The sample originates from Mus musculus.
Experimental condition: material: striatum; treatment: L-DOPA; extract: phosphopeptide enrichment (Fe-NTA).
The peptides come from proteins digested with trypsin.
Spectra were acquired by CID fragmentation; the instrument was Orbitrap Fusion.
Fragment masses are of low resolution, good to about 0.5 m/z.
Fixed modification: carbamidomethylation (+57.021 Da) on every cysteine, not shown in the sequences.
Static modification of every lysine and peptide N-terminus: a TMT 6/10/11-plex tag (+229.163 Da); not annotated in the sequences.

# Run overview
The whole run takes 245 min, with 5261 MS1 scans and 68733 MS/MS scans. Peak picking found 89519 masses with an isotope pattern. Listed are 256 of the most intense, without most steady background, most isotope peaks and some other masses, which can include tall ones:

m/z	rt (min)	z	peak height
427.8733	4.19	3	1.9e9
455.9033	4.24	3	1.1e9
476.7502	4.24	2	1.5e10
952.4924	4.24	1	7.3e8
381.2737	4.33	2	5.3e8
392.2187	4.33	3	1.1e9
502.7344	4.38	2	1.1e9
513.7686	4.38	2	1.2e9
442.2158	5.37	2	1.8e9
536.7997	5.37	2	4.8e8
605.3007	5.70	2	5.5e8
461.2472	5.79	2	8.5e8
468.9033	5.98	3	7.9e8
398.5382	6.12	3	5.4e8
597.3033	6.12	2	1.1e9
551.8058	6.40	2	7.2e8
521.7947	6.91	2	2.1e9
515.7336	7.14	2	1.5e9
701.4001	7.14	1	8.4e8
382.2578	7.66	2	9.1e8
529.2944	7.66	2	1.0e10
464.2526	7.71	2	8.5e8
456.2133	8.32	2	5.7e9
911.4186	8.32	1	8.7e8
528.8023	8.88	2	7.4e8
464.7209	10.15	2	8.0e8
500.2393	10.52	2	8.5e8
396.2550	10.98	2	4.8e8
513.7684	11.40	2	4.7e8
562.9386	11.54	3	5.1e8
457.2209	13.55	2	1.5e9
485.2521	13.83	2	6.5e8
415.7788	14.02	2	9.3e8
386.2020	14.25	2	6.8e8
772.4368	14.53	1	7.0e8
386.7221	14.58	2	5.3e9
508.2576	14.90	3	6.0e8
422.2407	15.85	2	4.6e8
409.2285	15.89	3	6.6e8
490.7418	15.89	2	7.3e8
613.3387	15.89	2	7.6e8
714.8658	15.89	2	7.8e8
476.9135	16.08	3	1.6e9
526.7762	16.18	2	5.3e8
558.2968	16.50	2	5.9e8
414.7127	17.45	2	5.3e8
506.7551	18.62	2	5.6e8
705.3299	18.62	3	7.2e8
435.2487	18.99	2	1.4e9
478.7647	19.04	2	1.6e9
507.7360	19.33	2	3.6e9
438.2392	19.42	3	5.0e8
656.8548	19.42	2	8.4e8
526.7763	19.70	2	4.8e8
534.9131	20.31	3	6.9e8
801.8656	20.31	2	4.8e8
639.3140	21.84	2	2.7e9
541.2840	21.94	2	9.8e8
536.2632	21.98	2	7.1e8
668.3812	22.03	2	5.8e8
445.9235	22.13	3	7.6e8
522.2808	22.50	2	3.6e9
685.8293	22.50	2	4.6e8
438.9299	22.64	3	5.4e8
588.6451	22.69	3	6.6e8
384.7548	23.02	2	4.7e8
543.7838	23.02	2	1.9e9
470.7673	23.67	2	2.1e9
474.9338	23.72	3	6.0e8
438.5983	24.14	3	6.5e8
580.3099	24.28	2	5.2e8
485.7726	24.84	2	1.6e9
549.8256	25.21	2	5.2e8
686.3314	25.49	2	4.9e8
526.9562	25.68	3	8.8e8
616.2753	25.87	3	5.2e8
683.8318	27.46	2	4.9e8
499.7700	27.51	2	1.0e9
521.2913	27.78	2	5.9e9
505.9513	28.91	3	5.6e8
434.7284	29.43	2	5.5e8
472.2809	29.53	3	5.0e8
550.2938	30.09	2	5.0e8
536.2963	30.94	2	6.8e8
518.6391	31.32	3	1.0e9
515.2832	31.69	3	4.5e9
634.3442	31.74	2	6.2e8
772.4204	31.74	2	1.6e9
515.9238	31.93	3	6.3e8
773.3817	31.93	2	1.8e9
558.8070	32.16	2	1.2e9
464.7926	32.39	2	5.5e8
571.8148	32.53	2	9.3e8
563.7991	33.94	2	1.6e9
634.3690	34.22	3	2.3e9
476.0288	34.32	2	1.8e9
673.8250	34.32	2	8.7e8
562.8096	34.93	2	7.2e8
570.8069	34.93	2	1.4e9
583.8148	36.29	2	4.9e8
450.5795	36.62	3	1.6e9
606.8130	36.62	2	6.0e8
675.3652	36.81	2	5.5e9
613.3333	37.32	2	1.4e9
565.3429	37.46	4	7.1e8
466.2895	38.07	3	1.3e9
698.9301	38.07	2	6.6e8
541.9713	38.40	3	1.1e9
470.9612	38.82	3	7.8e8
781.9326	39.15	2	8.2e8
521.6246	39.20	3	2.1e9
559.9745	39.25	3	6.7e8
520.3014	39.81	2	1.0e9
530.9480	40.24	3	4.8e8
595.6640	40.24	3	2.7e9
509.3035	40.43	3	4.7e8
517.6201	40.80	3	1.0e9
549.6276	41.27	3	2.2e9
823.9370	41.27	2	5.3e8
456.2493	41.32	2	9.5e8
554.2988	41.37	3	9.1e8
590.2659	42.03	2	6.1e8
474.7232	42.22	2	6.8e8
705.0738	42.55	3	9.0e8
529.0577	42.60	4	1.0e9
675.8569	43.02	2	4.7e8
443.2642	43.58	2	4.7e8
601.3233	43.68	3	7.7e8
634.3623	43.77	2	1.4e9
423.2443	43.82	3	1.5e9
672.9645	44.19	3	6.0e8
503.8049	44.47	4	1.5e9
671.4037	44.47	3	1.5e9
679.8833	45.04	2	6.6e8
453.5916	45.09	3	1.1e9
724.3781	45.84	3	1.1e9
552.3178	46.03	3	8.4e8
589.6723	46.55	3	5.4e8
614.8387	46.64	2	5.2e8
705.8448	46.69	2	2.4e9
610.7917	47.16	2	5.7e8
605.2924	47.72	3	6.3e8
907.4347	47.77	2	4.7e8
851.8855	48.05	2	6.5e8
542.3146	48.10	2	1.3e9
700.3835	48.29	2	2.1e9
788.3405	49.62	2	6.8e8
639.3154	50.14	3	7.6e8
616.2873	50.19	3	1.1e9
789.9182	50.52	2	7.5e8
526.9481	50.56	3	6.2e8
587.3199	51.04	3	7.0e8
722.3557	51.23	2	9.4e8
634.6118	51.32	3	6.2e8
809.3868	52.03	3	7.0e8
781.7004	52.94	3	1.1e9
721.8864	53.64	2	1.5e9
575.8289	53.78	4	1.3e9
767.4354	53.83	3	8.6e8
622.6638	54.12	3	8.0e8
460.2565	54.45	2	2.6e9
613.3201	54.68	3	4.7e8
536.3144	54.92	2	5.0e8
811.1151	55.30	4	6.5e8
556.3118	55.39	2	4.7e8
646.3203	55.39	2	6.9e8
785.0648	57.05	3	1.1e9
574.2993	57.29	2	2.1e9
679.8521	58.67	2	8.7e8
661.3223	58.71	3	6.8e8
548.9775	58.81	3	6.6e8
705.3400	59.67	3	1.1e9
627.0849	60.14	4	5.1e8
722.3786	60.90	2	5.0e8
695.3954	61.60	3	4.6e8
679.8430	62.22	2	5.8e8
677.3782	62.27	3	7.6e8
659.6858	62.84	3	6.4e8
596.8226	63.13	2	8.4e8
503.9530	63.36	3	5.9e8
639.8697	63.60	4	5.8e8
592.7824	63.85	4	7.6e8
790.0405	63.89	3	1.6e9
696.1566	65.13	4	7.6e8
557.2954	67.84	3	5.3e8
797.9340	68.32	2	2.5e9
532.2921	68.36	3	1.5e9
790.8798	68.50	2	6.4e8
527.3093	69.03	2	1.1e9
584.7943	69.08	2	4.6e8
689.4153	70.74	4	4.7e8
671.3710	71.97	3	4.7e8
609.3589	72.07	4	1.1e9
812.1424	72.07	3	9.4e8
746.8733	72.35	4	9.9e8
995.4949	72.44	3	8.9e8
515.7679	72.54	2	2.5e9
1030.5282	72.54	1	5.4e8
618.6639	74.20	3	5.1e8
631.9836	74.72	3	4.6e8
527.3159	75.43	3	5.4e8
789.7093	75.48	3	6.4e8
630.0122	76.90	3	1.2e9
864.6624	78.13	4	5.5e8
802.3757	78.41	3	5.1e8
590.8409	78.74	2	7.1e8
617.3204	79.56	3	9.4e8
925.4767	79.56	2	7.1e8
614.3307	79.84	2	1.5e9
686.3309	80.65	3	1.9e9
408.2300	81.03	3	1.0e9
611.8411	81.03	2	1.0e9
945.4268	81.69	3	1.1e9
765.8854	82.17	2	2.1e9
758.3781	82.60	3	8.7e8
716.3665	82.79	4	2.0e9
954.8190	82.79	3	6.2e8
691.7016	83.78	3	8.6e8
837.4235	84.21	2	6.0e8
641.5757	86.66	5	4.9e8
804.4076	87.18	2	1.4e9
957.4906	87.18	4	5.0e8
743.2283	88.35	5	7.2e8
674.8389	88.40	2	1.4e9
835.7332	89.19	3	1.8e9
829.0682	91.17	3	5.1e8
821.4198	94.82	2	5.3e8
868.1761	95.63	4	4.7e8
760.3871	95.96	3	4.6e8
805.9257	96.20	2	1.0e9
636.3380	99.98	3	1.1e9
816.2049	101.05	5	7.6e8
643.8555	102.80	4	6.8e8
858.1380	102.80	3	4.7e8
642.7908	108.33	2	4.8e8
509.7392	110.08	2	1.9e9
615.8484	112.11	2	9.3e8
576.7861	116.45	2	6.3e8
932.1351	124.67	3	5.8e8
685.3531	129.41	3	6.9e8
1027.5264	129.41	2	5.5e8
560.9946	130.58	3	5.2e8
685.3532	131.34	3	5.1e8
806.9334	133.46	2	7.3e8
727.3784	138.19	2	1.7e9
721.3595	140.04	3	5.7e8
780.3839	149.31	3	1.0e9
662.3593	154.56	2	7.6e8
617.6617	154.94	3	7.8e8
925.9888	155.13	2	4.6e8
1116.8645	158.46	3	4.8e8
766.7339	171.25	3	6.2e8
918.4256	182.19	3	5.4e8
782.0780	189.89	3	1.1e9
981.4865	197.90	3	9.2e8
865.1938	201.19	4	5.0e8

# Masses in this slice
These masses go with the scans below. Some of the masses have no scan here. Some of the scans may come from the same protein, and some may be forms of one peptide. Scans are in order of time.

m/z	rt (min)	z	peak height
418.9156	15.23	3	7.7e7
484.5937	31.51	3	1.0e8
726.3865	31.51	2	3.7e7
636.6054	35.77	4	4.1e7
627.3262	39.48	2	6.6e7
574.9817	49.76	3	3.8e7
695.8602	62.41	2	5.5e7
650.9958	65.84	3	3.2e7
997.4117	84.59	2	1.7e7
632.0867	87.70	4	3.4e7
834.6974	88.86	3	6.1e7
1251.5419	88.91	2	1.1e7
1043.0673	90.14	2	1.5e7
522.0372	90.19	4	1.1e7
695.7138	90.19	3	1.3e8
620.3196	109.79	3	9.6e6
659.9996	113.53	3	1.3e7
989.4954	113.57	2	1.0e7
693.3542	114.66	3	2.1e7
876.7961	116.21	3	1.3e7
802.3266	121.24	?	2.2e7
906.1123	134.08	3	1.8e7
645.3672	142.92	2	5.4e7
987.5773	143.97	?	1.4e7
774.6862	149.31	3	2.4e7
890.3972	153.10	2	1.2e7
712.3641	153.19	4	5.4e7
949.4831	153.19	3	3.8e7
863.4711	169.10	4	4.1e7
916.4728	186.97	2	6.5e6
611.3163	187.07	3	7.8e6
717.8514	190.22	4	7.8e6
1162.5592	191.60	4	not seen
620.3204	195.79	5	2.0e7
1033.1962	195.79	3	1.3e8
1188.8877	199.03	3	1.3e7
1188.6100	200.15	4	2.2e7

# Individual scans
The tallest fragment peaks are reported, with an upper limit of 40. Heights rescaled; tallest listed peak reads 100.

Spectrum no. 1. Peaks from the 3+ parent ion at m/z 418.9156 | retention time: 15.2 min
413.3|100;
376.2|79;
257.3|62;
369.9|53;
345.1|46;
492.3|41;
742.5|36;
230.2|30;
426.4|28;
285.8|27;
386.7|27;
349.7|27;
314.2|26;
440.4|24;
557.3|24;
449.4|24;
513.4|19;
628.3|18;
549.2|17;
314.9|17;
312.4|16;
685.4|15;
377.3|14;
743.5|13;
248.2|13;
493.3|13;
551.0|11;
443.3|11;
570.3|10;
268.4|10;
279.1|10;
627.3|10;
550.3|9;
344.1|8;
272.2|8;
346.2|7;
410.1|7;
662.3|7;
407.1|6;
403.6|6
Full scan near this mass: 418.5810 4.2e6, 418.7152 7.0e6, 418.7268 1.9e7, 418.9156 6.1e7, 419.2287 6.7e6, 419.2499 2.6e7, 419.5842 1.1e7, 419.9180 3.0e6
Leading candidate: NVNAGGHK
Confidence: 99%
Assignments:
376.2 → y1
513.4 → y2
257.3 → y2++
570.3 → y3
285.8 → y3++
627.3 → y4
314.2 → y4++
349.7 → y5++
407.1 → y6++
344.1 → b1
443.3 → b2
557.3 → b3
628.3 → b4
685.4 → b5
742.5 → b6
440.4 → b7++
413.3 → p-H2O+++
377.3 → y1 13C
743.5 → b6 13C

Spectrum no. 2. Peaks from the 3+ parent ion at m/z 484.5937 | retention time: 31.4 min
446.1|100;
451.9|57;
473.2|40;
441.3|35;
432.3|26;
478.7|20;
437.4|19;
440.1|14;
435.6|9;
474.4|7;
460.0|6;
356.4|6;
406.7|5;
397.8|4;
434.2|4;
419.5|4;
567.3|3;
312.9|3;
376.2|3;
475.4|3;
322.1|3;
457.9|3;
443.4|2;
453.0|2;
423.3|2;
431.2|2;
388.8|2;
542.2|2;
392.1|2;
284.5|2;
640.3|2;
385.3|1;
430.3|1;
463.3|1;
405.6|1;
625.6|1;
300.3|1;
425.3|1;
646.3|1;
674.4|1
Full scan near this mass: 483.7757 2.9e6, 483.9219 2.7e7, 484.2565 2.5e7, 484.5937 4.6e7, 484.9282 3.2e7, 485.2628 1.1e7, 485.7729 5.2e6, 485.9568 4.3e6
Leading candidate: SLHGSTS[Phospho]PK
Confidence: 98%
Assignments:
376.2 → y1
473.2 → y2
443.4 → y6++
567.3 → b3
356.4 → b5++
542.2 → y3-H3PO4
322.1 → y4-H3PO4++
441.3 → b7-H3PO4++
451.9 → p-H3PO4+++
478.7 → p-H2O+++

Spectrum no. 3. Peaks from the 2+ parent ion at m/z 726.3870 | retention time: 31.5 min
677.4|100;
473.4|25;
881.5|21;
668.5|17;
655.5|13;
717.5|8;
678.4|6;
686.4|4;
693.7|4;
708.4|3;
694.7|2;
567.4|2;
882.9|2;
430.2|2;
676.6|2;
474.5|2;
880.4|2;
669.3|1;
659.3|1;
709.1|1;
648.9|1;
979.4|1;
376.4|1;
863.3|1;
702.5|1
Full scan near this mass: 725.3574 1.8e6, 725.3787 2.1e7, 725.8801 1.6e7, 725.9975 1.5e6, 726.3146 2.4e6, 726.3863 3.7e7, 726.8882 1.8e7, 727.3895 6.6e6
Leading candidate: SLHGSTS[Phospho]PK
Confidence: 75%
Lower-ranked matches: SLHGS[Phospho]TSPK, 15%; SLHGST[Phospho]SPK, 5%
Same sequence; the site is what is uncertain.
Assignments, assuming the first:
473.4 → y2
567.4 → b3
881.5 → b7-H3PO4
677.4 → p-H3PO4++
717.5 → p-H2O++
474.5 → y2 13C

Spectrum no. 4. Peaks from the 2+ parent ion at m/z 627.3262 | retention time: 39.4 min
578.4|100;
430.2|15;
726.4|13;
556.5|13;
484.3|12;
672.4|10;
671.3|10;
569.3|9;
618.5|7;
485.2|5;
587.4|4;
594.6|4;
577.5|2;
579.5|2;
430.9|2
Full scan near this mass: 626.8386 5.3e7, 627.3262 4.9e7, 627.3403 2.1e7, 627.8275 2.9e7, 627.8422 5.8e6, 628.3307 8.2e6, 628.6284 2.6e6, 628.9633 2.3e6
Leading candidate: VVQTS[Phospho]PSAR
Confidence: 85%
Lower-ranked matches: other, 15%
Assignments:
430.2 → y4
556.5 → b3
726.4 → b5-H3PO4
578.4 → p-H3PO4++
618.5 → p-H2O++

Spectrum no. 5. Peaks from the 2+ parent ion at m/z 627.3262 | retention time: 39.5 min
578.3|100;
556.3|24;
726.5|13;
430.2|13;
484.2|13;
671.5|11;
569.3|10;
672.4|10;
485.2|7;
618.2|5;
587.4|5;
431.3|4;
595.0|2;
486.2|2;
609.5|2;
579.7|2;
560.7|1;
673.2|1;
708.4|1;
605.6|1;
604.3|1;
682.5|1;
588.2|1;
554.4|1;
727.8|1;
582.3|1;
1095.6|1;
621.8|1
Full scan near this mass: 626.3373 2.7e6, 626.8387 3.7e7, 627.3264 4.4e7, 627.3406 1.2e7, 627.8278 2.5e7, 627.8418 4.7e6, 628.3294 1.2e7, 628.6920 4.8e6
Leading candidate: VVQTS[Phospho]PSAR
Confidence: 80%
Lower-ranked matches: VVQT[Phospho]SPSAR, 5%; other, 15%
Same sequence; the site is what is uncertain.
Assignments, assuming the first:
430.2 → y4
556.3 → b3
726.5 → b5-H3PO4
578.3 → p-H3PO4++
618.2 → p-H2O++
431.3 → y4 13C

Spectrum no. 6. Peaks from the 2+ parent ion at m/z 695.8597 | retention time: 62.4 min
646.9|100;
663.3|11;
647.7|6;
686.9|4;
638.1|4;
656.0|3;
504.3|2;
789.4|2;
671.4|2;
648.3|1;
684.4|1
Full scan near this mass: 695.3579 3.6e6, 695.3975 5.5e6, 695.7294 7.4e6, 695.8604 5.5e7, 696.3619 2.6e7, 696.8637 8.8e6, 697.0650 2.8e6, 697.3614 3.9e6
Leading candidate: FGSQAS[Phospho]QK
Confidence: 80%
Lower-ranked matches: FGS[Phospho]QASQK, 10%
Same sequence; the site is what is uncertain.
Assignments, assuming the first:
504.3 → y2
671.4 → y3
789.4 → b6-H3PO4
646.9 → p-H3PO4++
686.9 → p-H2O++

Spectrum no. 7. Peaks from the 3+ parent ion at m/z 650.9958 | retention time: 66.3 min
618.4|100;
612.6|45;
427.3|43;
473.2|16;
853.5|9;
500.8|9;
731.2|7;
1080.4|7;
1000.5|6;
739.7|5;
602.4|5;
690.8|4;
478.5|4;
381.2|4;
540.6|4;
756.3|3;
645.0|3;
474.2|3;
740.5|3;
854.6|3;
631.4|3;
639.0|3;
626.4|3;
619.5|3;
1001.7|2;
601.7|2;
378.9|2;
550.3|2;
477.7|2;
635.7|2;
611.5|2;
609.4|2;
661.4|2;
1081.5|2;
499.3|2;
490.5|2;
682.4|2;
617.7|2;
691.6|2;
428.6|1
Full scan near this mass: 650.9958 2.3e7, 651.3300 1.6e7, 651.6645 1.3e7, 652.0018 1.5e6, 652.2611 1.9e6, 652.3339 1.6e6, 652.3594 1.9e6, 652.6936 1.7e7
Leading candidate: SQS[Phospho]FTHTPPADPK
Confidence: 40%
Lower-ranked matches: SQSFT[Phospho]HTPPADPK, 35%; S[Phospho]QSFTHTPPADPK, 25%
Same sequence; the site is what is uncertain.
Assignments, assuming the first:
473.2 → y2
756.3 → y5
378.9 → y5++
853.5 → y6
427.3 → y6++
477.7 → y7++
1000.5 → b7-H3PO4
1080.4 → b7-H2O
500.8 → b7-H3PO4++
690.8 → b11-H3PO4++
618.4 → p-H3PO4+++
474.2 → y2 13C
854.6 → y6 13C
1001.7 → b7-H3PO4 13C
1081.5 → b7-H2O 13C

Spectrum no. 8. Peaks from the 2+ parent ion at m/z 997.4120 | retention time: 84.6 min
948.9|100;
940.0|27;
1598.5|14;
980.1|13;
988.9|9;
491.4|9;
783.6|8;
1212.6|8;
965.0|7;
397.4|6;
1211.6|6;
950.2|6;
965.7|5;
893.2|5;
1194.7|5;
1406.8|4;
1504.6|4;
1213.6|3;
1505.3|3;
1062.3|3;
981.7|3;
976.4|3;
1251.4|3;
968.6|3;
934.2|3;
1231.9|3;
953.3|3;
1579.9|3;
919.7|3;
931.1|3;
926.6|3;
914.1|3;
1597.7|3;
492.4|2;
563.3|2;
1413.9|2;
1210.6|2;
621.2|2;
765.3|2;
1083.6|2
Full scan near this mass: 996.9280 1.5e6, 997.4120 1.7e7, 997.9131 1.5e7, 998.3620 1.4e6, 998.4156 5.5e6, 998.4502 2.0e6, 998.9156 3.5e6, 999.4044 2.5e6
Leading candidate: S[Phospho]PSSDSWTCADASTGR
Confidence: 85%
Lower-ranked matches: other, 15%
Assignments:
491.4 → y5
1211.6 → y11
1413.9 → y13
1597.7 → y15
397.4 → b1
783.6 → b5
1194.7 → y11-NH3
1579.9 → y15-H2O
563.3 → b3-H2O
765.3 → b5-H2O
948.9 → p-H3PO4++
988.9 → p-H2O++
492.4 → y5 13C

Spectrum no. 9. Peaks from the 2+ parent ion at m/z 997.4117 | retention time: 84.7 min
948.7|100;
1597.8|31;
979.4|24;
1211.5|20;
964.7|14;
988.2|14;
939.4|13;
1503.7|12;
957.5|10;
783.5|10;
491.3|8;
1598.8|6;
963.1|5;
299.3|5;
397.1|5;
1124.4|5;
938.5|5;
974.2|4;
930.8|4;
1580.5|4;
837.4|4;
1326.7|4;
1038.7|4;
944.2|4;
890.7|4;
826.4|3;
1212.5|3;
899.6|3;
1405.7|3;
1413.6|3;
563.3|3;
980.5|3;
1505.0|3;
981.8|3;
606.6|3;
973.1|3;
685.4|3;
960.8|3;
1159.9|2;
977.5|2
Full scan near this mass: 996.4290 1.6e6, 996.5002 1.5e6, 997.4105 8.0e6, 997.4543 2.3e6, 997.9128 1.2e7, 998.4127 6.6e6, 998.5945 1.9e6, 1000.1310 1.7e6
The same precursor as scan 8 and at about the same time. The peaks in common include that scan's b1, b5, y5, y11, y13 and y15.
Leading candidate: S[Phospho]PSSDSWTCADASTGR
Confidence: 99%
Assignments:
491.3 → y5
837.4 → y8
938.5 → y9
1124.4 → y10
1211.5 → y11
1326.7 → y12
1413.6 → y13
1597.8 → y15
397.1 → b1
783.5 → b5
1503.7 → b11
563.3 → b3-H2O
685.4 → b5-H3PO4
1405.7 → b11-H3PO4
948.7 → p-H3PO4++
988.2 → p-H2O++
1212.5 → y11 13C
1598.8 → y15 13C

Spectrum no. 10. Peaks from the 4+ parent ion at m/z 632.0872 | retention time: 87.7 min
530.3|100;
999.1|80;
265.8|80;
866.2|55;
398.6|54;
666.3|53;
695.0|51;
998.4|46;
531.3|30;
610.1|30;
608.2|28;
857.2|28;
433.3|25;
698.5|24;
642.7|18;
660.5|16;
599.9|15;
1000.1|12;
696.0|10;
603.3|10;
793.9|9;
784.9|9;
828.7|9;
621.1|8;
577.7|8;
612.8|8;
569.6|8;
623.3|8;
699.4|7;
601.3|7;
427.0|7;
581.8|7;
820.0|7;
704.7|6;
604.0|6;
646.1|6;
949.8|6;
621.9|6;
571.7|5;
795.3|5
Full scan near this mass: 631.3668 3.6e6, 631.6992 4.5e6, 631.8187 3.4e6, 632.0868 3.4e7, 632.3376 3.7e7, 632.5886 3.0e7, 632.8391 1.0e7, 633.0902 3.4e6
Leading candidate: QES[Phospho]FTKEPTSGPPAPGK
Confidence: 65%
Lower-ranked matches: QESFT[Phospho]KEPTSGPPAPGK, 30%
Same sequence; the site is what is uncertain.
Assignments, assuming the first:
433.3 → y2
530.3 → y3
265.8 → y3++
601.3 → y4
698.5 → y5
795.3 → y6
398.6 → y6++
427.0 → y7++
569.6 → y10++
695.0 → b7++
793.9 → b9++
866.2 → b11++
998.4 → b14++
581.8 → b6-H3PO4++
646.1 → b7-H3PO4++
784.9 → b9-H2O++
828.7 → b10-H2O++
949.8 → b14-H3PO4++
531.3 → y3 13C
699.4 → y5 13C

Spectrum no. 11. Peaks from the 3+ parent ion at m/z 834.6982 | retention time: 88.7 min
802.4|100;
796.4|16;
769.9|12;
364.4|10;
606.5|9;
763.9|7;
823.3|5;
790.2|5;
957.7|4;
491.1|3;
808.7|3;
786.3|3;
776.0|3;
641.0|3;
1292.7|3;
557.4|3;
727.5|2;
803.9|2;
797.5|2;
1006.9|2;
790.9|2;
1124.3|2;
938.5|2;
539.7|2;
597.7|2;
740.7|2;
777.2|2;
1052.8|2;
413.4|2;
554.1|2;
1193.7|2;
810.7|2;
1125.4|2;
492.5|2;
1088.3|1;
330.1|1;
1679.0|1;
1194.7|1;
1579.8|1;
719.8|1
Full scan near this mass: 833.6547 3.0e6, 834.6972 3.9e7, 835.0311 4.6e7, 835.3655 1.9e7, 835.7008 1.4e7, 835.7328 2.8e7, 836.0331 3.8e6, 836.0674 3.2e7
Leading candidate: AKS[Phospho]PS[Phospho]SDSWTCADASTGR
Confidence: 40%
Lower-ranked matches: AKS[Phospho]PSS[Phospho]DSWTCADASTGR, 40%; AKS[Phospho]PSSDS[Phospho]WTCADASTGR, 20%
Same sequence; the site is what is uncertain.
Assignments, assuming the first:
491.1 → y5
1124.3 → y10
1006.9 → b13++
790.2 → y15-H3PO4++
727.5 → b3-H3PO4
364.4 → b3-H3PO4++
1193.7 → b7-H3PO4
641.0 → b8-H3PO4++
957.7 → b13-H3PO4++
606.5 → y11++ or y6
802.4 → p-H3PO4+++
1125.4 → y10 13C
1194.7 → b7-H3PO4 13C

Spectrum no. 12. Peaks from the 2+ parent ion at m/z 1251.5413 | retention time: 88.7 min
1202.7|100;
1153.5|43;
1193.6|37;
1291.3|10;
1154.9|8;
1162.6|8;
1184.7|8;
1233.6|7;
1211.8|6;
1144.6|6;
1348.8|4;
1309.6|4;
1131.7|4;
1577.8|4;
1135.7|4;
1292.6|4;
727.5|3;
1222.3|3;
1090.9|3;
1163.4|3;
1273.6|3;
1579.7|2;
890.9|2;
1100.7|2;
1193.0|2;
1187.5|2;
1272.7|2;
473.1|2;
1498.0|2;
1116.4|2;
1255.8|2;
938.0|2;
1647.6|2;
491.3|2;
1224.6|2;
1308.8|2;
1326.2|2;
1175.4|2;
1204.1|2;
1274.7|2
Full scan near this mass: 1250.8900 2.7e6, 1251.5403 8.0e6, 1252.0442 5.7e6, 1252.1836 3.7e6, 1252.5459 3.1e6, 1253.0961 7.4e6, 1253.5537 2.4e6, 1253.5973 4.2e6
Leading candidate: AKS[Phospho]PSS[Phospho]DSWTCADASTGR
Confidence: 20%
Lower-ranked matches: AKS[Phospho]PSSDSWTCADAS[Phospho]TGR, 20%; AKS[Phospho]PS[Phospho]SDSWTCADASTGR, 15%; AKS[Phospho]PSSDSWT[Phospho]CADASTGR, 15%; other, 30%
Same sequence; the site is what is uncertain.
Assignments, assuming the first:
491.3 → y5
1291.3 → b7
473.1 → y5-H2O
1309.6 → y12-NH3
1579.7 → y15-H3PO4
727.5 → b3-H3PO4
1193.6 → b7-H3PO4
1273.6 → b7-H2O
1647.6 → b10-H2O
1202.7 → p-H3PO4++

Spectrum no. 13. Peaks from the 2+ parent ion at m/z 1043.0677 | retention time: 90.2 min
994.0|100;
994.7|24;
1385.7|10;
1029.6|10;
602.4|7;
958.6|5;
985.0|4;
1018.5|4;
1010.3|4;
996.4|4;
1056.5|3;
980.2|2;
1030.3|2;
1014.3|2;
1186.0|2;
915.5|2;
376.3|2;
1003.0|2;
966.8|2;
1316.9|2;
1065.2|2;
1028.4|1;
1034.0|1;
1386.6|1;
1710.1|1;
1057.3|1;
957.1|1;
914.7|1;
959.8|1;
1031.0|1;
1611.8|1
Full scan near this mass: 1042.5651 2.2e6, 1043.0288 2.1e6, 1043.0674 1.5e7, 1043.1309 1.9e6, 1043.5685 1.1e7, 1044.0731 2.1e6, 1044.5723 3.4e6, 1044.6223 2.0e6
Leading candidate: VVKEDGVMS[Phospho]PEK
Confidence: 99%
Assignments:
376.3 → y1
602.4 → y3
1056.5 → y7
1029.6 → b5
1316.9 → b8
958.6 → y7-H3PO4
1385.7 → b9-H3PO4
1611.8 → b11-H3PO4
994.0 → p-H3PO4++
1057.3 → y7 13C
1386.6 → b9-H3PO4 13C

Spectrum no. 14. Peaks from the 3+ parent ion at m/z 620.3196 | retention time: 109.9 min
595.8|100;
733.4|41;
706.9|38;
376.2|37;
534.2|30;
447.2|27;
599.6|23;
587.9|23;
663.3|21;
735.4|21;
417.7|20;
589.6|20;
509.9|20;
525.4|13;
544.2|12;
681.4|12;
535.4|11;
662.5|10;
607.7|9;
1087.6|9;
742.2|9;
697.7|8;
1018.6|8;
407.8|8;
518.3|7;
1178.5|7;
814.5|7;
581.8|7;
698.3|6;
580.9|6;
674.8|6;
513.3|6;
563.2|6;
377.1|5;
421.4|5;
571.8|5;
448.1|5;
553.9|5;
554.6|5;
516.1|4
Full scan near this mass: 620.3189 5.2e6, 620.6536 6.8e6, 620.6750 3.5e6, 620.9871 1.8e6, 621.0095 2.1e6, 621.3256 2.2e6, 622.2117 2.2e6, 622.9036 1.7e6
Leading candidate: YQVDPDACFSAK
Confidence: 98%
Assignments:
376.2 → y1
447.2 → y2
534.2 → y3
681.4 → y4
421.4 → y5++
563.2 → y8++
735.4 → b4
1018.6 → b7
509.9 → b7++
1178.5 → b8
589.6 → b8++
706.9 → b10++
742.2 → b11++
553.9 → y8-H2O++
814.5 → b5-H2O
580.9 → b8-H2O++
697.7 → b10-H2O++
733.4 → b11-H2O++
663.3 → b9++ or y4-H2O
377.1 → y1 13C
448.1 → y2 13C

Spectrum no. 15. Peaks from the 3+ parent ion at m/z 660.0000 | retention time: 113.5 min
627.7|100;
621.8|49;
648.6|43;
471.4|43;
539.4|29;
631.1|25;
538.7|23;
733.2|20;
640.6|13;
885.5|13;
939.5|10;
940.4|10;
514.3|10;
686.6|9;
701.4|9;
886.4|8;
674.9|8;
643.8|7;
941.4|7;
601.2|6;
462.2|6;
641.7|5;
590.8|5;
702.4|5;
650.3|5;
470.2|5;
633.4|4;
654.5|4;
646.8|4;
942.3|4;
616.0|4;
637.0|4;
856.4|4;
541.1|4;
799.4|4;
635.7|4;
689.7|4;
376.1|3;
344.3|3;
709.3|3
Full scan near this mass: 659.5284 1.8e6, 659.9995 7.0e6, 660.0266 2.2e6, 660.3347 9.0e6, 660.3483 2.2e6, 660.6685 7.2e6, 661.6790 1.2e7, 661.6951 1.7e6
Leading candidate: TLNQLGT[Phospho]PQDSPELR
Confidence: 90%
Assignments:
514.3 → y4
601.2 → y5
471.4 → y8++
646.8 → y11++
686.6 → b4
799.4 → b5
856.4 → b6
733.2 → b11++
939.5 → b7-H3PO4
470.2 → b7-H3PO4++
640.6 → b10-H3PO4++
627.7 → p-H3PO4+++

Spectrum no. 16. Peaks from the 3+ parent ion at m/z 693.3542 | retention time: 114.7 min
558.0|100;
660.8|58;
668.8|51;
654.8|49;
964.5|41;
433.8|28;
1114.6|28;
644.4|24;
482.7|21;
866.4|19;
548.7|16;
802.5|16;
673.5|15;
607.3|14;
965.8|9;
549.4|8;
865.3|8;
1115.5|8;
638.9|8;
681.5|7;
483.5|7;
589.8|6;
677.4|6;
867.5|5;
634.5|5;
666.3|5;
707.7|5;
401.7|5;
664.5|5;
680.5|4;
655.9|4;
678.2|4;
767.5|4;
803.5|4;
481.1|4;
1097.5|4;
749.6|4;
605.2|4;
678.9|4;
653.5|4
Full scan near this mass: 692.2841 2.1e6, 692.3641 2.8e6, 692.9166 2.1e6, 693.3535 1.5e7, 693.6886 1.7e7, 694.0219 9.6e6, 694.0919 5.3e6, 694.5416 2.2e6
Leading candidate: S[Phospho]PSLGNVPNTPASTISAR
Confidence: 65%
Lower-ranked matches: SPS[Phospho]LGNVPNTPASTISAR, 25%
Same sequence; the site is what is uncertain.
Assignments, assuming the first:
634.5 → y6
802.5 → y8
1114.6 → y11
558.0 → y11++
607.3 → y12++
664.5 → y13++
749.6 → y15++
865.3 → b6
964.5 → b7
653.5 → b5-H3PO4
767.5 → b6-H3PO4
866.4 → b7-H3PO4
589.8 → b10-H3PO4++
666.3 → a4
482.7 → b7++ or b8-H3PO4++
660.8 → p-H3PO4+++
803.5 → y8 13C
867.5 → b7-H3PO4 13C
1115.5 → y11 13C

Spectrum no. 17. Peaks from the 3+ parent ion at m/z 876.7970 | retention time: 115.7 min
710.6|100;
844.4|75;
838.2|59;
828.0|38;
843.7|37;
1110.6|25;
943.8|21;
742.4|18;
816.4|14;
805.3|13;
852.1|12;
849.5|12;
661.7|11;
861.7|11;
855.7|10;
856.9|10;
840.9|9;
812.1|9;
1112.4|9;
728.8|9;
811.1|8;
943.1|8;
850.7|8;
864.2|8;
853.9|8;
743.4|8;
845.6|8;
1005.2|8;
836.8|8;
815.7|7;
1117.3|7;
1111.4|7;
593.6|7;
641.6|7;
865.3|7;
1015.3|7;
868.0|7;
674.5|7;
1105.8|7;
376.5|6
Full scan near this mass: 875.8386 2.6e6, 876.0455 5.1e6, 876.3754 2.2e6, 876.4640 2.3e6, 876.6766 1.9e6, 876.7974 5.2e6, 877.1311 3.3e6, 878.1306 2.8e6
Leading candidate: GASPVTPSTT[Phospho]PPPPTDPQLTK as its M+1 isotope
Confidence: 20%
Lower-ranked matches: GASPVTPS[Phospho]TTPPPPTDPQLTK as its M+1 isotope, 20%; GASPVTPST[Phospho]TPPPPTDPQLTK as its M+1 isotope, 10%; GASPVT[Phospho]PSTTPPPPTDPQLTK as its M+1 isotope, 5%; other, 45%
Same sequence; the site is what is uncertain.
Assignments, assuming the first:
376.5 → y1
815.7 → y5
661.7 → y10++
710.6 → y11++
943.8 → y15++
641.6 → b5
742.4 → b6
849.5 → b15++
1110.6 → b10-H3PO4 or y8-H2O
843.7 → p-H3PO4+++
743.4 → b6 13C

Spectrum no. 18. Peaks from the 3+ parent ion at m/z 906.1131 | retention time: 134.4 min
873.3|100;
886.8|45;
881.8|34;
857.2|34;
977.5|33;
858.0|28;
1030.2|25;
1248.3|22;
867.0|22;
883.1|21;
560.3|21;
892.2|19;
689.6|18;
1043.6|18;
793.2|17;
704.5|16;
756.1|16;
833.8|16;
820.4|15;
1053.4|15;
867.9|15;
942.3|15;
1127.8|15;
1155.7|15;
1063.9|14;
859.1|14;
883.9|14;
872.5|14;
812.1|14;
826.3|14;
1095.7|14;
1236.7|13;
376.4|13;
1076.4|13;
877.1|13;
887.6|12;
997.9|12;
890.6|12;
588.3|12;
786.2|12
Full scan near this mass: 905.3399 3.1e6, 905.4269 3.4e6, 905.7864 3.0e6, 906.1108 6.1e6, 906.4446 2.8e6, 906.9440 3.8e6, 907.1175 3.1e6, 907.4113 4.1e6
Leading candidate: SSSSPQHLNVQQLQDMYS[Phospho]K as its M+1 isotope
Confidence: 35%
Lower-ranked matches: SSSS[Phospho]PQHLNVQQLQDMYSK as its M+1 isotope, 15%; other, 50%
Same sequence; the site is what is uncertain.
Assignments, assuming the first:
376.4 → y1
1053.4 → b8
820.4 → y4-NH3
1095.7 → y7-H3PO4
560.3 → b4-H2O
873.3 → p-H3PO4+++

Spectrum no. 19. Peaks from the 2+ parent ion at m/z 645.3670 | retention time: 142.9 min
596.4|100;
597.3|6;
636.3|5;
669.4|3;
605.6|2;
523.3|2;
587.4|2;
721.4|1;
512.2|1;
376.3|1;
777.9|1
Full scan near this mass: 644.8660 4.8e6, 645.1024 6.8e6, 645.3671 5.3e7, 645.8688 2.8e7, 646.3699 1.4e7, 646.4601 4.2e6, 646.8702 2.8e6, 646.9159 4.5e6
Leading candidate: IS[Phospho]SGLFK
Confidence: 50%
Lower-ranked matches: ISS[Phospho]GLFK, 45%
Same sequence; the site is what is uncertain.
Assignments, assuming the first:
376.3 → y1
523.3 → y2
669.4 → b5-H3PO4
596.4 → p-H3PO4++

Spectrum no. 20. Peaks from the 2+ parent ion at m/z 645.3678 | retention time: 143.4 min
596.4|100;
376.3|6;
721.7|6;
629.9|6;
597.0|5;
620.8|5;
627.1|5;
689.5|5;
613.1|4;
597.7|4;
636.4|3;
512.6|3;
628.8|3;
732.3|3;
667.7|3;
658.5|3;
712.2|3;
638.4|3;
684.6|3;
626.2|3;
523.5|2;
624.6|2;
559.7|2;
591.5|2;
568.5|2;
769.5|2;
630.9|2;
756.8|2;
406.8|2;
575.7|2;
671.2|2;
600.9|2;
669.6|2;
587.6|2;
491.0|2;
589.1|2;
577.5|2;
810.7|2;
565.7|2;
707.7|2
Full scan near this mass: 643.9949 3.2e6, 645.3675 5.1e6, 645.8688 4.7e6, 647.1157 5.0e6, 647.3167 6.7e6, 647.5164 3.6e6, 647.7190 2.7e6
Leading candidate: ISS[Phospho]GLFK
Confidence: 50%
Lower-ranked matches: IS[Phospho]SGLFK, 40%
Same sequence; the site is what is uncertain.
Assignments, assuming the first:
376.3 → y1
523.5 → y2
669.6 → b5-H3PO4
596.4 → p-H3PO4++

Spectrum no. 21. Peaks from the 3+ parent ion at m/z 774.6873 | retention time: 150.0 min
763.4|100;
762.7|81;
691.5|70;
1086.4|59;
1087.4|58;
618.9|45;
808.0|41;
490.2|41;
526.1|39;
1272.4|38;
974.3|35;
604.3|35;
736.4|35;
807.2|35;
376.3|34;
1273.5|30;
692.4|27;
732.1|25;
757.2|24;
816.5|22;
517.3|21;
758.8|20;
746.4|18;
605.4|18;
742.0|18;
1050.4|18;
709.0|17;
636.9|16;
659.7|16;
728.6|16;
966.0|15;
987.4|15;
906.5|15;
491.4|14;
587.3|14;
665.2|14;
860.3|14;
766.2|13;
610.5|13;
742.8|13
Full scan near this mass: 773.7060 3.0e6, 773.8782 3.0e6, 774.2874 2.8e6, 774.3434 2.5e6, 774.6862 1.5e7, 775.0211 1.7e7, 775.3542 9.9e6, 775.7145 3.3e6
Leading candidate: SSDS[Phospho]WDVWGSGSASNNK
Confidence: 45%
Lower-ranked matches: SS[Phospho]DSWDVWGSGSASNNK, 35%; S[Phospho]SDSWDVWGSGSASNNK, 20%
Same sequence; the site is what is uncertain.
Assignments, assuming the first:
376.3 → y1
490.2 → y2
604.3 → y3
691.5 → y4
762.7 → y5
906.5 → y7
1050.4 → y9
526.1 → y9++
618.9 → y10++
987.4 → b6
1086.4 → b7
1272.4 → b8
636.9 → b8++
665.2 → b9++
709.0 → b10++
816.5 → b13++
860.3 → b14++
974.3 → b16++
587.3 → y3-NH3
732.1 → b12-H3PO4++
491.4 → y2 13C
605.4 → y3 13C
692.4 → y4 13C
1273.5 → b8 13C

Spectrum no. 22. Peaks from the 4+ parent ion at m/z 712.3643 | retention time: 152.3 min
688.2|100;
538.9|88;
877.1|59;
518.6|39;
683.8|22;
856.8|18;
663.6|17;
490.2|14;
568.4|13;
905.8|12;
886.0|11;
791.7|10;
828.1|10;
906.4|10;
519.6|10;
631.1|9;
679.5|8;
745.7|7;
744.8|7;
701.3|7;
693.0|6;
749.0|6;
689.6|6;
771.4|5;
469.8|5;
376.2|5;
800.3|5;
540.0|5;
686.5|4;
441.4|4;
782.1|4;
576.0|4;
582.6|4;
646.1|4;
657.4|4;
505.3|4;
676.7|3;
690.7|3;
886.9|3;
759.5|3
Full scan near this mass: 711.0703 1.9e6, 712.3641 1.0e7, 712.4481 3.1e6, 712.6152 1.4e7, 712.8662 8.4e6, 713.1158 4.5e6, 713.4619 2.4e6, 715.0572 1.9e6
Leading candidate: APGMAPQMEQQSLLVPGS[Phospho]PGGQK
Confidence: 90%
Assignments:
376.2 → y1
518.6 → y8++
657.4 → b5
856.8 → b14++
906.4 → b15++
469.8 → y8-H3PO4++
576.0 → y10-H3PO4++
568.4 → y9++ or b4-H2O
688.2 → p-H3PO4++++

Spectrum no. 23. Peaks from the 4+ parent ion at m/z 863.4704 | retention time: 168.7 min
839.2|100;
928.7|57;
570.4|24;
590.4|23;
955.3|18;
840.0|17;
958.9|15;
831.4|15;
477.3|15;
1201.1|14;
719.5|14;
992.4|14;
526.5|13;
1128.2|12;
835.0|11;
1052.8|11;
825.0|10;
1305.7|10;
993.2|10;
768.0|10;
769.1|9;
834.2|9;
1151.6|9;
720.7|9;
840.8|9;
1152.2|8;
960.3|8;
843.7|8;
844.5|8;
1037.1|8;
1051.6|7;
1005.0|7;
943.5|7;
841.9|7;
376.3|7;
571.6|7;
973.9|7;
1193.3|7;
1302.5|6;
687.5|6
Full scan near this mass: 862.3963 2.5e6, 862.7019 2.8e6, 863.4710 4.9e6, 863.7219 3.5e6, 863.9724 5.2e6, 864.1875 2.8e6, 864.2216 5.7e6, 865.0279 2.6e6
Leading candidate: LSAS[Phospho]PQEVGKPYLESFQPNLHITK
Confidence: 75%
Lower-ranked matches: LS[Phospho]ASPQEVGKPYLESFQPNLHITK, 10%
Same sequence; the site is what is uncertain.
Assignments, assuming the first:
376.3 → y1
477.3 → y2
590.4 → y3
1051.6 → y7
526.5 → y7++
958.9 → y14++
928.7 → y20+++
1037.1 → y23+++
955.3 → b13++
1201.1 → b17++
992.4 → b22+++
570.4 → b4-H3PO4
719.5 → b10-H3PO4++
768.0 → b11-H3PO4++
1151.6 → b17-H3PO4++
839.2 → p-H3PO4++++

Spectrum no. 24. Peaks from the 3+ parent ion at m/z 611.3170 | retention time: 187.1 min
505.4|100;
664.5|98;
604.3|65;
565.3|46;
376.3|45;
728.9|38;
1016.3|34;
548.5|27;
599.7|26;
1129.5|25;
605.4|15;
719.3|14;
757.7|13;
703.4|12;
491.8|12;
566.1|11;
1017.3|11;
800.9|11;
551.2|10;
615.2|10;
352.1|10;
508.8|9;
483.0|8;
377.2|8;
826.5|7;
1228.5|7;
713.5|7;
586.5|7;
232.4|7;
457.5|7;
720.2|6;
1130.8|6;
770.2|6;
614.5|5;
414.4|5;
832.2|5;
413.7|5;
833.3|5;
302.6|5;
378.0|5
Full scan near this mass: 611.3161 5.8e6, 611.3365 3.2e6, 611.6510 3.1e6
Leading candidate: S[Phospho]IEMMDIVVEK
Confidence: 99%
Assignments:
376.3 → y1
505.4 → y2
604.3 → y3
302.6 → y3++
703.4 → y4
352.1 → y4++
770.2 → b4
1016.3 → b6
508.8 → b6++
1129.5 → b7
565.3 → b7++
1228.5 → b8
664.5 → b9++
728.9 → b10++
457.5 → y6-H2O++
615.2 → b8++ or b9-H3PO4++
377.2 → y1 13C
605.4 → y3 13C
1017.3 → b6 13C

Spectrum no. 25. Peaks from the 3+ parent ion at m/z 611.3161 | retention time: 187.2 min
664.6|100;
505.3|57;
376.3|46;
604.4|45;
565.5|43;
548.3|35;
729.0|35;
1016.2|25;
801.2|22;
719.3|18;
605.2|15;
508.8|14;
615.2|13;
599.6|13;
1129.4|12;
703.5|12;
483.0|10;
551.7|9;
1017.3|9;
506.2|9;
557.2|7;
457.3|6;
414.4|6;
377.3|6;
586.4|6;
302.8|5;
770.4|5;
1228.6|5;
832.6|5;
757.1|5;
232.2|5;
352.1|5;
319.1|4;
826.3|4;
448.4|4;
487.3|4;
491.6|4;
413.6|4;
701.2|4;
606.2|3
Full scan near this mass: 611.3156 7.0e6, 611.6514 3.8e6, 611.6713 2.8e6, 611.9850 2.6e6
The same precursor as scan 24 and at about the same time. The peaks in common include that scan's b8, b9++, b10++, y1, y2, y3, y3++ and y4.
Leading candidate: S[Phospho]IEMMDIVVEK
Confidence: 99%
Assignments:
376.3 → y1
505.3 → y2
604.4 → y3
302.8 → y3++
703.5 → y4
770.4 → b4
508.8 → b6++
1129.4 → b7
565.5 → b7++
1228.6 → b8
664.6 → b9++
729.0 → b10++
487.3 → y2-H2O
586.4 → y3-H2O
457.3 → y6-H2O++
615.2 → b8++ or b9-H3PO4++
377.3 → y1 13C
506.2 → y2 13C
605.2 → y3 13C

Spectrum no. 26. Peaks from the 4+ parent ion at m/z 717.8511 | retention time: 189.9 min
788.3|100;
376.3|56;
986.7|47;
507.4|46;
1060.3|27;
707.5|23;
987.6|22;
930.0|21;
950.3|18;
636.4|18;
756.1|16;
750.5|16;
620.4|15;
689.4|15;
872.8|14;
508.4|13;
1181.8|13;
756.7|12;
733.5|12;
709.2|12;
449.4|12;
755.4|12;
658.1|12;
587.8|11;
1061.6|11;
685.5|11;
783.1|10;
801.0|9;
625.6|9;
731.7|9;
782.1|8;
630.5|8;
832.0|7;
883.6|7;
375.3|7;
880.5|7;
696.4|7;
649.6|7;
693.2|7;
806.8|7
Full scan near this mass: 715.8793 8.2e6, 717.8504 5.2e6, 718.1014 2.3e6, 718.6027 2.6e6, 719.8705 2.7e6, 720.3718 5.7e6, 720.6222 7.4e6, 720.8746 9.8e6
Leading candidate: EDGVMS[Phospho]PEKTMDIFNEMK
Confidence: 98%
Assignments:
376.3 → y1
507.4 → y2
636.4 → y3
750.5 → y4
449.4 → y5++
630.5 → b4
756.7 → b9++
806.8 → b10++
872.8 → b11++
930.0 → b12++
986.7 → b13++
1060.3 → b14++
1181.8 → b16++
880.5 → y5-NH3
707.5 → b9-H3PO4++
508.4 → y2 13C

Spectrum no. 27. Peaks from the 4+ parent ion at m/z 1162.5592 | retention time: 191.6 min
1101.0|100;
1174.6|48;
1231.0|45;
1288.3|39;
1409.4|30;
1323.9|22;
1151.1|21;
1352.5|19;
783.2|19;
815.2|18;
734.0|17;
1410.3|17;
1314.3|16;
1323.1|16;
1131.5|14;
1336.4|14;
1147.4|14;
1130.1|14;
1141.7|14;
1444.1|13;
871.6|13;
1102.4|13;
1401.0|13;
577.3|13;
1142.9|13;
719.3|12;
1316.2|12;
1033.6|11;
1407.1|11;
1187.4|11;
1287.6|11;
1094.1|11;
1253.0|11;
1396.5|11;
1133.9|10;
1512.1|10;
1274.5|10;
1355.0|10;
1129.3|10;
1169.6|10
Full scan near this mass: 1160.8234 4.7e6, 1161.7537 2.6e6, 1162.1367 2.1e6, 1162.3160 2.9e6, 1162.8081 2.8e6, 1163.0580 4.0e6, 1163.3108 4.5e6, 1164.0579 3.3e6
Leading candidate: AYITCDSFSS[Phospho]ATESTAANIFPVLEDHTSENKTDEK as its M+1 isotope
Confidence: 30%
Lower-ranked matches: AYITCDSFSSATES[Phospho]TAANIFPVLEDHTSENKTDEK as its M+1 isotope, 15%; AYIT[Phospho]CDSFSSATESTAANIFPVLEDHTSENKTDEK as its M+1 isotope, 10%; AYITCDSFSSAT[Phospho]ESTAANIFPVLEDHTSENKTDEK as its M+1 isotope, 10%; other, 35%
Same sequence; the site is what is uncertain.
Assignments, assuming the first:
1231.0 → y17++
1287.6 → y18++
1323.1 → y19++
1409.4 → y21++
577.3 → b3
1187.4 → b8
1274.5 → b9
1094.1 → b18++
1169.6 → b8-H2O
1141.7 → b19-H2O++

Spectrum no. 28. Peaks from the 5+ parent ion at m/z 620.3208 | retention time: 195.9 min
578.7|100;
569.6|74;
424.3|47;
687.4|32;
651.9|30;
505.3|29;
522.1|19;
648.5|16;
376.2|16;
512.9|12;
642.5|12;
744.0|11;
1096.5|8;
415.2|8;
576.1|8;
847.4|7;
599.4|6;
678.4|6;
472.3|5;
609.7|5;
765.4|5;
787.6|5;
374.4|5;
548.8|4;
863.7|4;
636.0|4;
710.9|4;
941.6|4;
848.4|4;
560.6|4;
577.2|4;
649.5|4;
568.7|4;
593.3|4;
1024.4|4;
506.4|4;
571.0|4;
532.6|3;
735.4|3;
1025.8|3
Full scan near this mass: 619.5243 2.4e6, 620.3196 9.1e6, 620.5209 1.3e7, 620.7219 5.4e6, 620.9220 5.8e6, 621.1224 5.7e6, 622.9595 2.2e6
Leading candidate: GSGS[Phospho]VDETLFALPAASEPVIPSSAEK
Confidence: 65%
Lower-ranked matches: GS[Phospho]GSVDETLFALPAASEPVIPSSAEK, 25%; other, 10%
Same sequence; the site is what is uncertain.
Assignments, assuming the first:
376.2 → y1
505.3 → y2
847.4 → y6
424.3 → y6++
651.9 → b10++
599.4 → b5-H3PO4
1024.4 → b8-H2O
578.7 → y9++ or b9++
506.4 → y2 13C
848.4 → y6 13C

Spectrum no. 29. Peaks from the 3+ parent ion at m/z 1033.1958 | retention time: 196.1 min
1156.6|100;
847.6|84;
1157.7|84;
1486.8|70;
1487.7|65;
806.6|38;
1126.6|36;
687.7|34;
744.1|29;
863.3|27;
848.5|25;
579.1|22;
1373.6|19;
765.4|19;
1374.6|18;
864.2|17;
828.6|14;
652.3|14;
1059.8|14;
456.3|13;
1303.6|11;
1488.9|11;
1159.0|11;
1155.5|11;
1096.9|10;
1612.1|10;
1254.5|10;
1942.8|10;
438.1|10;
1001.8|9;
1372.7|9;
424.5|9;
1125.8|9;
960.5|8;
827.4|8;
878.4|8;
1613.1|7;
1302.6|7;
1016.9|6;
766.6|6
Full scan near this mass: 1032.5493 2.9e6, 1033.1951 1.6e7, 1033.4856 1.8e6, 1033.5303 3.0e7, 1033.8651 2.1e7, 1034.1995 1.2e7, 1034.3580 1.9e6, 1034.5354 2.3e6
Leading candidate: GSGS[Phospho]VDETLFALPAASEPVIPSSAEK
Confidence: 40%
Lower-ranked matches: GS[Phospho]GSVDETLFALPAASEPVIPSSAEK, 35%; GSGSVDET[Phospho]LFALPAASEPVIPSSAEK, 10%
Same sequence; the site is what is uncertain.
Assignments, assuming the first:
847.6 → y6
424.5 → y6++
960.5 → y7
1059.8 → y8
1156.6 → y9
579.1 → y9++
1372.7 → y11
1612.1 → y14
806.6 → y14++
863.3 → y15++
1155.5 → b9
1302.6 → b10
1373.6 → b11
1486.8 → b12
1125.8 → b21-H3PO4++
848.5 → y6 13C
1157.7 → y9 13C
1374.6 → b11 13C
1487.7 → b12 13C
1613.1 → y14 13C

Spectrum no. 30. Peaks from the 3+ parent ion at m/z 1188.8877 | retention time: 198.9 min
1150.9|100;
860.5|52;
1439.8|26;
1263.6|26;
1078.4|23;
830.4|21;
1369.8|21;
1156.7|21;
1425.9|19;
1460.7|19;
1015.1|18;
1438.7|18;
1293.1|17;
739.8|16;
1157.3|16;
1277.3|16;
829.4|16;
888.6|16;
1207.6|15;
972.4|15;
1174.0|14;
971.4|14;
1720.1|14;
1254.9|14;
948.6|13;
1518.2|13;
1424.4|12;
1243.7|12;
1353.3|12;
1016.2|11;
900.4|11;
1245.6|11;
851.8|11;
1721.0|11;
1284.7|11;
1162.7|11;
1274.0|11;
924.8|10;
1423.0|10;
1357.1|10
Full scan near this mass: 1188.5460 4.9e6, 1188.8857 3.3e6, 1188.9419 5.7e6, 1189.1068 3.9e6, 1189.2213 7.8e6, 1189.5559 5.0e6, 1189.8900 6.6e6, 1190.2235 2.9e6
Leading candidate: DSLGDFIEHYAQLGPSS[Phospho]PEQLAAGAEEGGGPR
Confidence: 80%
Lower-ranked matches: DSLGDFIEHYAQLGPS[Phospho]SPEQLAAGAEEGGGPR, 10%
Same sequence; the site is what is uncertain.
Assignments, assuming the first:
829.4 → y9
900.4 → y10
971.4 → y11
1438.7 → y15
1243.7 → b9
888.6 → b14++
1245.6 → y25-H3PO4++
1015.1 → b17-H3PO4++

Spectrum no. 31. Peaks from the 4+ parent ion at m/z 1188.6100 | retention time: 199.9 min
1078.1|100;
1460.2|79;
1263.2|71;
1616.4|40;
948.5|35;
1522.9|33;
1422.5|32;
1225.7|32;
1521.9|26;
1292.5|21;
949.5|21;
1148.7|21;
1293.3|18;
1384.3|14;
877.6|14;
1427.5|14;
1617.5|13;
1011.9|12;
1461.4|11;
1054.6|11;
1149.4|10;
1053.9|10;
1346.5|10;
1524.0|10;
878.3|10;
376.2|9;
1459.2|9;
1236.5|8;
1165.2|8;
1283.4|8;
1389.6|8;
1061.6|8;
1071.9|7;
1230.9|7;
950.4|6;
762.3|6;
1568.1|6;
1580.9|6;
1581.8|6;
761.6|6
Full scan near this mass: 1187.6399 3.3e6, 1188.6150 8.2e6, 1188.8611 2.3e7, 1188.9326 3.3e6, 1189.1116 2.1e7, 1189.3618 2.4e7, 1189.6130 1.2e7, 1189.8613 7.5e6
Leading candidate: TSDSKEEIKEPES[Phospho]FNAAAQEAEAPYISIACDLIK
Confidence: 45%
Lower-ranked matches: TS[Phospho]DSKEEIKEPESFNAAAQEAEAPYISIACDLIK, 15%; TSDS[Phospho]KEEIKEPESFNAAAQEAEAPYISIACDLIK, 15%; T[Phospho]SDSKEEIKEPESFNAAAQEAEAPYISIACDLIK, 10%; other, 15%
Same sequence; the site is what is uncertain.
Assignments, assuming the first:
376.2 → y1
877.6 → y5
948.5 → y6
1061.6 → y7
1148.7 → y8
1521.9 → y11
761.6 → y11++
1346.5 → y22++
1459.2 → y24++
1053.9 → b22+++
1292.5 → b29+++
1384.3 → b31+++
949.5 → y6 13C

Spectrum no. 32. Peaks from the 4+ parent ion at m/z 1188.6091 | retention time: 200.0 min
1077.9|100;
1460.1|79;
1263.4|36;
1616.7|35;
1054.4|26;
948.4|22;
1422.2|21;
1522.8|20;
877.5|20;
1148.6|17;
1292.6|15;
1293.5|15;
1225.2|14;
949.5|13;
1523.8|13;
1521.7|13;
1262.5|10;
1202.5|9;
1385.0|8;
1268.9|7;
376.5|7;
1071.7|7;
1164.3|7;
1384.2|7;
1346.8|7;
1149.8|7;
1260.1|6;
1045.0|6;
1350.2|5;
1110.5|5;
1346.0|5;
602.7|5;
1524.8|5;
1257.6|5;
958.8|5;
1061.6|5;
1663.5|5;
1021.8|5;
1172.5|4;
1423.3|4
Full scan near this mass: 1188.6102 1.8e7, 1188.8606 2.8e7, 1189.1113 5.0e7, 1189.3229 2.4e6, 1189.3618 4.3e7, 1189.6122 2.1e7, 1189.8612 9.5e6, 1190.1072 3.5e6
Leading candidate: TSDSKEEIKEPES[Phospho]FNAAAQEAEAPYISIACDLIK
Confidence: 30%
Lower-ranked matches: TS[Phospho]DSKEEIKEPESFNAAAQEAEAPYISIACDLIK, 20%; TSDS[Phospho]KEEIKEPESFNAAAQEAEAPYISIACDLIK, 20%; T[Phospho]SDSKEEIKEPESFNAAAQEAEAPYISIACDLIK, 15%; other, 15%
Same sequence; the site is what is uncertain.
Assignments, assuming the first:
376.5 → y1
877.5 → y5
948.4 → y6
1061.6 → y7
1148.6 → y8
1521.7 → y11
1262.5 → y21++
1077.9 → b23+++
1268.9 → b28+++
1292.6 → b29+++
1384.2 → b31+++
1422.2 → b32+++
1045.0 → b23-H3PO4+++
949.5 → y6 13C
1149.8 → y8 13C

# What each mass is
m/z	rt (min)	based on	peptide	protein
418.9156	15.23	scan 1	NVNAGGHK	Vdac1
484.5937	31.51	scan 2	SLHGSTS[Phospho]PK	Kcnb1
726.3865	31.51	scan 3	SLHGSTS[Phospho]PK (site uncertain)	Kcnb1
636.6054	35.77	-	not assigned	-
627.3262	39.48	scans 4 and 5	VVQTS[Phospho]PSAR	Cep170b
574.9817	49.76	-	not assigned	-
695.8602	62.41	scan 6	FGSQAS[Phospho]QK (site uncertain)	Arfgap1
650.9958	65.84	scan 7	SQS[Phospho]FTHTPPADPK (site uncertain)	Cep170b
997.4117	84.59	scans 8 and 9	S[Phospho]PSSDSWTCADASTGR	Arfgap1
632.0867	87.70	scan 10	QES[Phospho]FTKEPTSGPPAPGK (site uncertain)	Cep170b
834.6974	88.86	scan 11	AKS[Phospho]PS[Phospho]SDSWTCADASTGR (site uncertain)	Arfgap1
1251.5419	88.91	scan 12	AKS[Phospho]PSS[Phospho]DSWTCADASTGR (only a guess)	Arfgap1, if the peptide is right
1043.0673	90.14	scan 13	VVKEDGVMS[Phospho]PEK	Rtn4
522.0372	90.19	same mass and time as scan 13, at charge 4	VVKEDGVMS[Phospho]PEK	Rtn4
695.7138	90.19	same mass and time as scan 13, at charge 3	VVKEDGVMS[Phospho]PEK	Rtn4
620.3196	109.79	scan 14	YQVDPDACFSAK	Vdac1
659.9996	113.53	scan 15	TLNQLGT[Phospho]PQDSPELR	Stx7
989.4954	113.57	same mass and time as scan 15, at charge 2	TLNQLGT[Phospho]PQDSPELR	Stx7
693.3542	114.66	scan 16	S[Phospho]PSLGNVPNTPASTISAR (site uncertain)	Cep170b
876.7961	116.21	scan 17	GASPVTPSTT[Phospho]PPPPTDPQLTK as its M+1 isotope (only a guess)	Cep170b, if the peptide is right
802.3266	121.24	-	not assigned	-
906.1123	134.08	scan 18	SSSSPQHLNVQQLQDMYS[Phospho]K as its M+1 isotope (only a guess)	Kcnb1, if the peptide is right
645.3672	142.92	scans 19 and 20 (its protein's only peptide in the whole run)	IS[Phospho]SGLFK (site uncertain)	Mei4 (rests on one peptide)
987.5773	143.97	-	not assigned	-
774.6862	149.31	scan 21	SSDS[Phospho]WDVWGSGSASNNK (site uncertain)	Arfgap1
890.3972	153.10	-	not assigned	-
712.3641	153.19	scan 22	APGMAPQMEQQSLLVPGS[Phospho]PGGQK	Cep170b
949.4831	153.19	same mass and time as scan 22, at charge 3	APGMAPQMEQQSLLVPGS[Phospho]PGGQK	Cep170b
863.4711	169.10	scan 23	LSAS[Phospho]PQEVGKPYLESFQPNLHITK (site uncertain)	Rtn4
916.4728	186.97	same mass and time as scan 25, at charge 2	S[Phospho]IEMMDIVVEK	Kcnb1
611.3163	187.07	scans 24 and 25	S[Phospho]IEMMDIVVEK	Kcnb1
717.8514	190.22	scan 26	EDGVMS[Phospho]PEKTMDIFNEMK	Rtn4
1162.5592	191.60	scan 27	AYITCDSFSS[Phospho]ATESTAANIFPVLEDHTSENKTDEK as its M+1 isotope (only a guess)	Rtn4, if the peptide is right
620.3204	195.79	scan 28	GSGS[Phospho]VDETLFALPAASEPVIPSSAEK (site uncertain)	Rtn4
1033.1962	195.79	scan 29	GSGS[Phospho]VDETLFALPAASEPVIPSSAEK (site uncertain)	Rtn4
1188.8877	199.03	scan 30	DSLGDFIEHYAQLGPSS[Phospho]PEQLAAGAEEGGGPR (site uncertain)	Purb
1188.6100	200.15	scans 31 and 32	TSDSKEEIKEPES[Phospho]FNAAAQEAEAPYISIACDLIK (site uncertain)	Rtn4

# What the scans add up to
- Scans 1 and 14: 2 peptides of Non-selective voltage-gated ion channel VDAC1 (Vdac1, Q60932). These scans cover residues 238-249 and 280-287 of its 296 residues.
- Scans 2, 3, 24 and 25: 2 peptides of Potassium voltage-gated channel subfamily B member 1 (Kcnb1, Q03717). These scans cover residues 457-467 and 776-784 of its 857 residues. Scan 18 may belong here too.
- Scans 4, 5, 7, 10, 16 and 22: 5 peptides of Centrosomal protein of 170 kDa protein B (Cep170b, Q80U49). These scans cover residues 419-431, 636-658, 815-823, 860-876 and 1347-1364 of its 1574 residues. Scan 17 may belong here too.
- Scans 6, 8, 9, 11 and 21: 4 peptides of ADP-ribosylation factor GTPase-activating protein 1 (Arfgap1, Q9EPJ9). These scans cover residues 232-239, 340-357 and 359-375 of its 414 residues. Scan 12 may belong here too.
- Scans 13, 23, 26, 28, 29, 31 and 32: 5 peptides of Reticulon-4 (Rtn4, Q99P72). These scans cover residues 164-189, 336-356, 648-681 and 765-788 of its 1162 residues. Scan 27 may belong here too.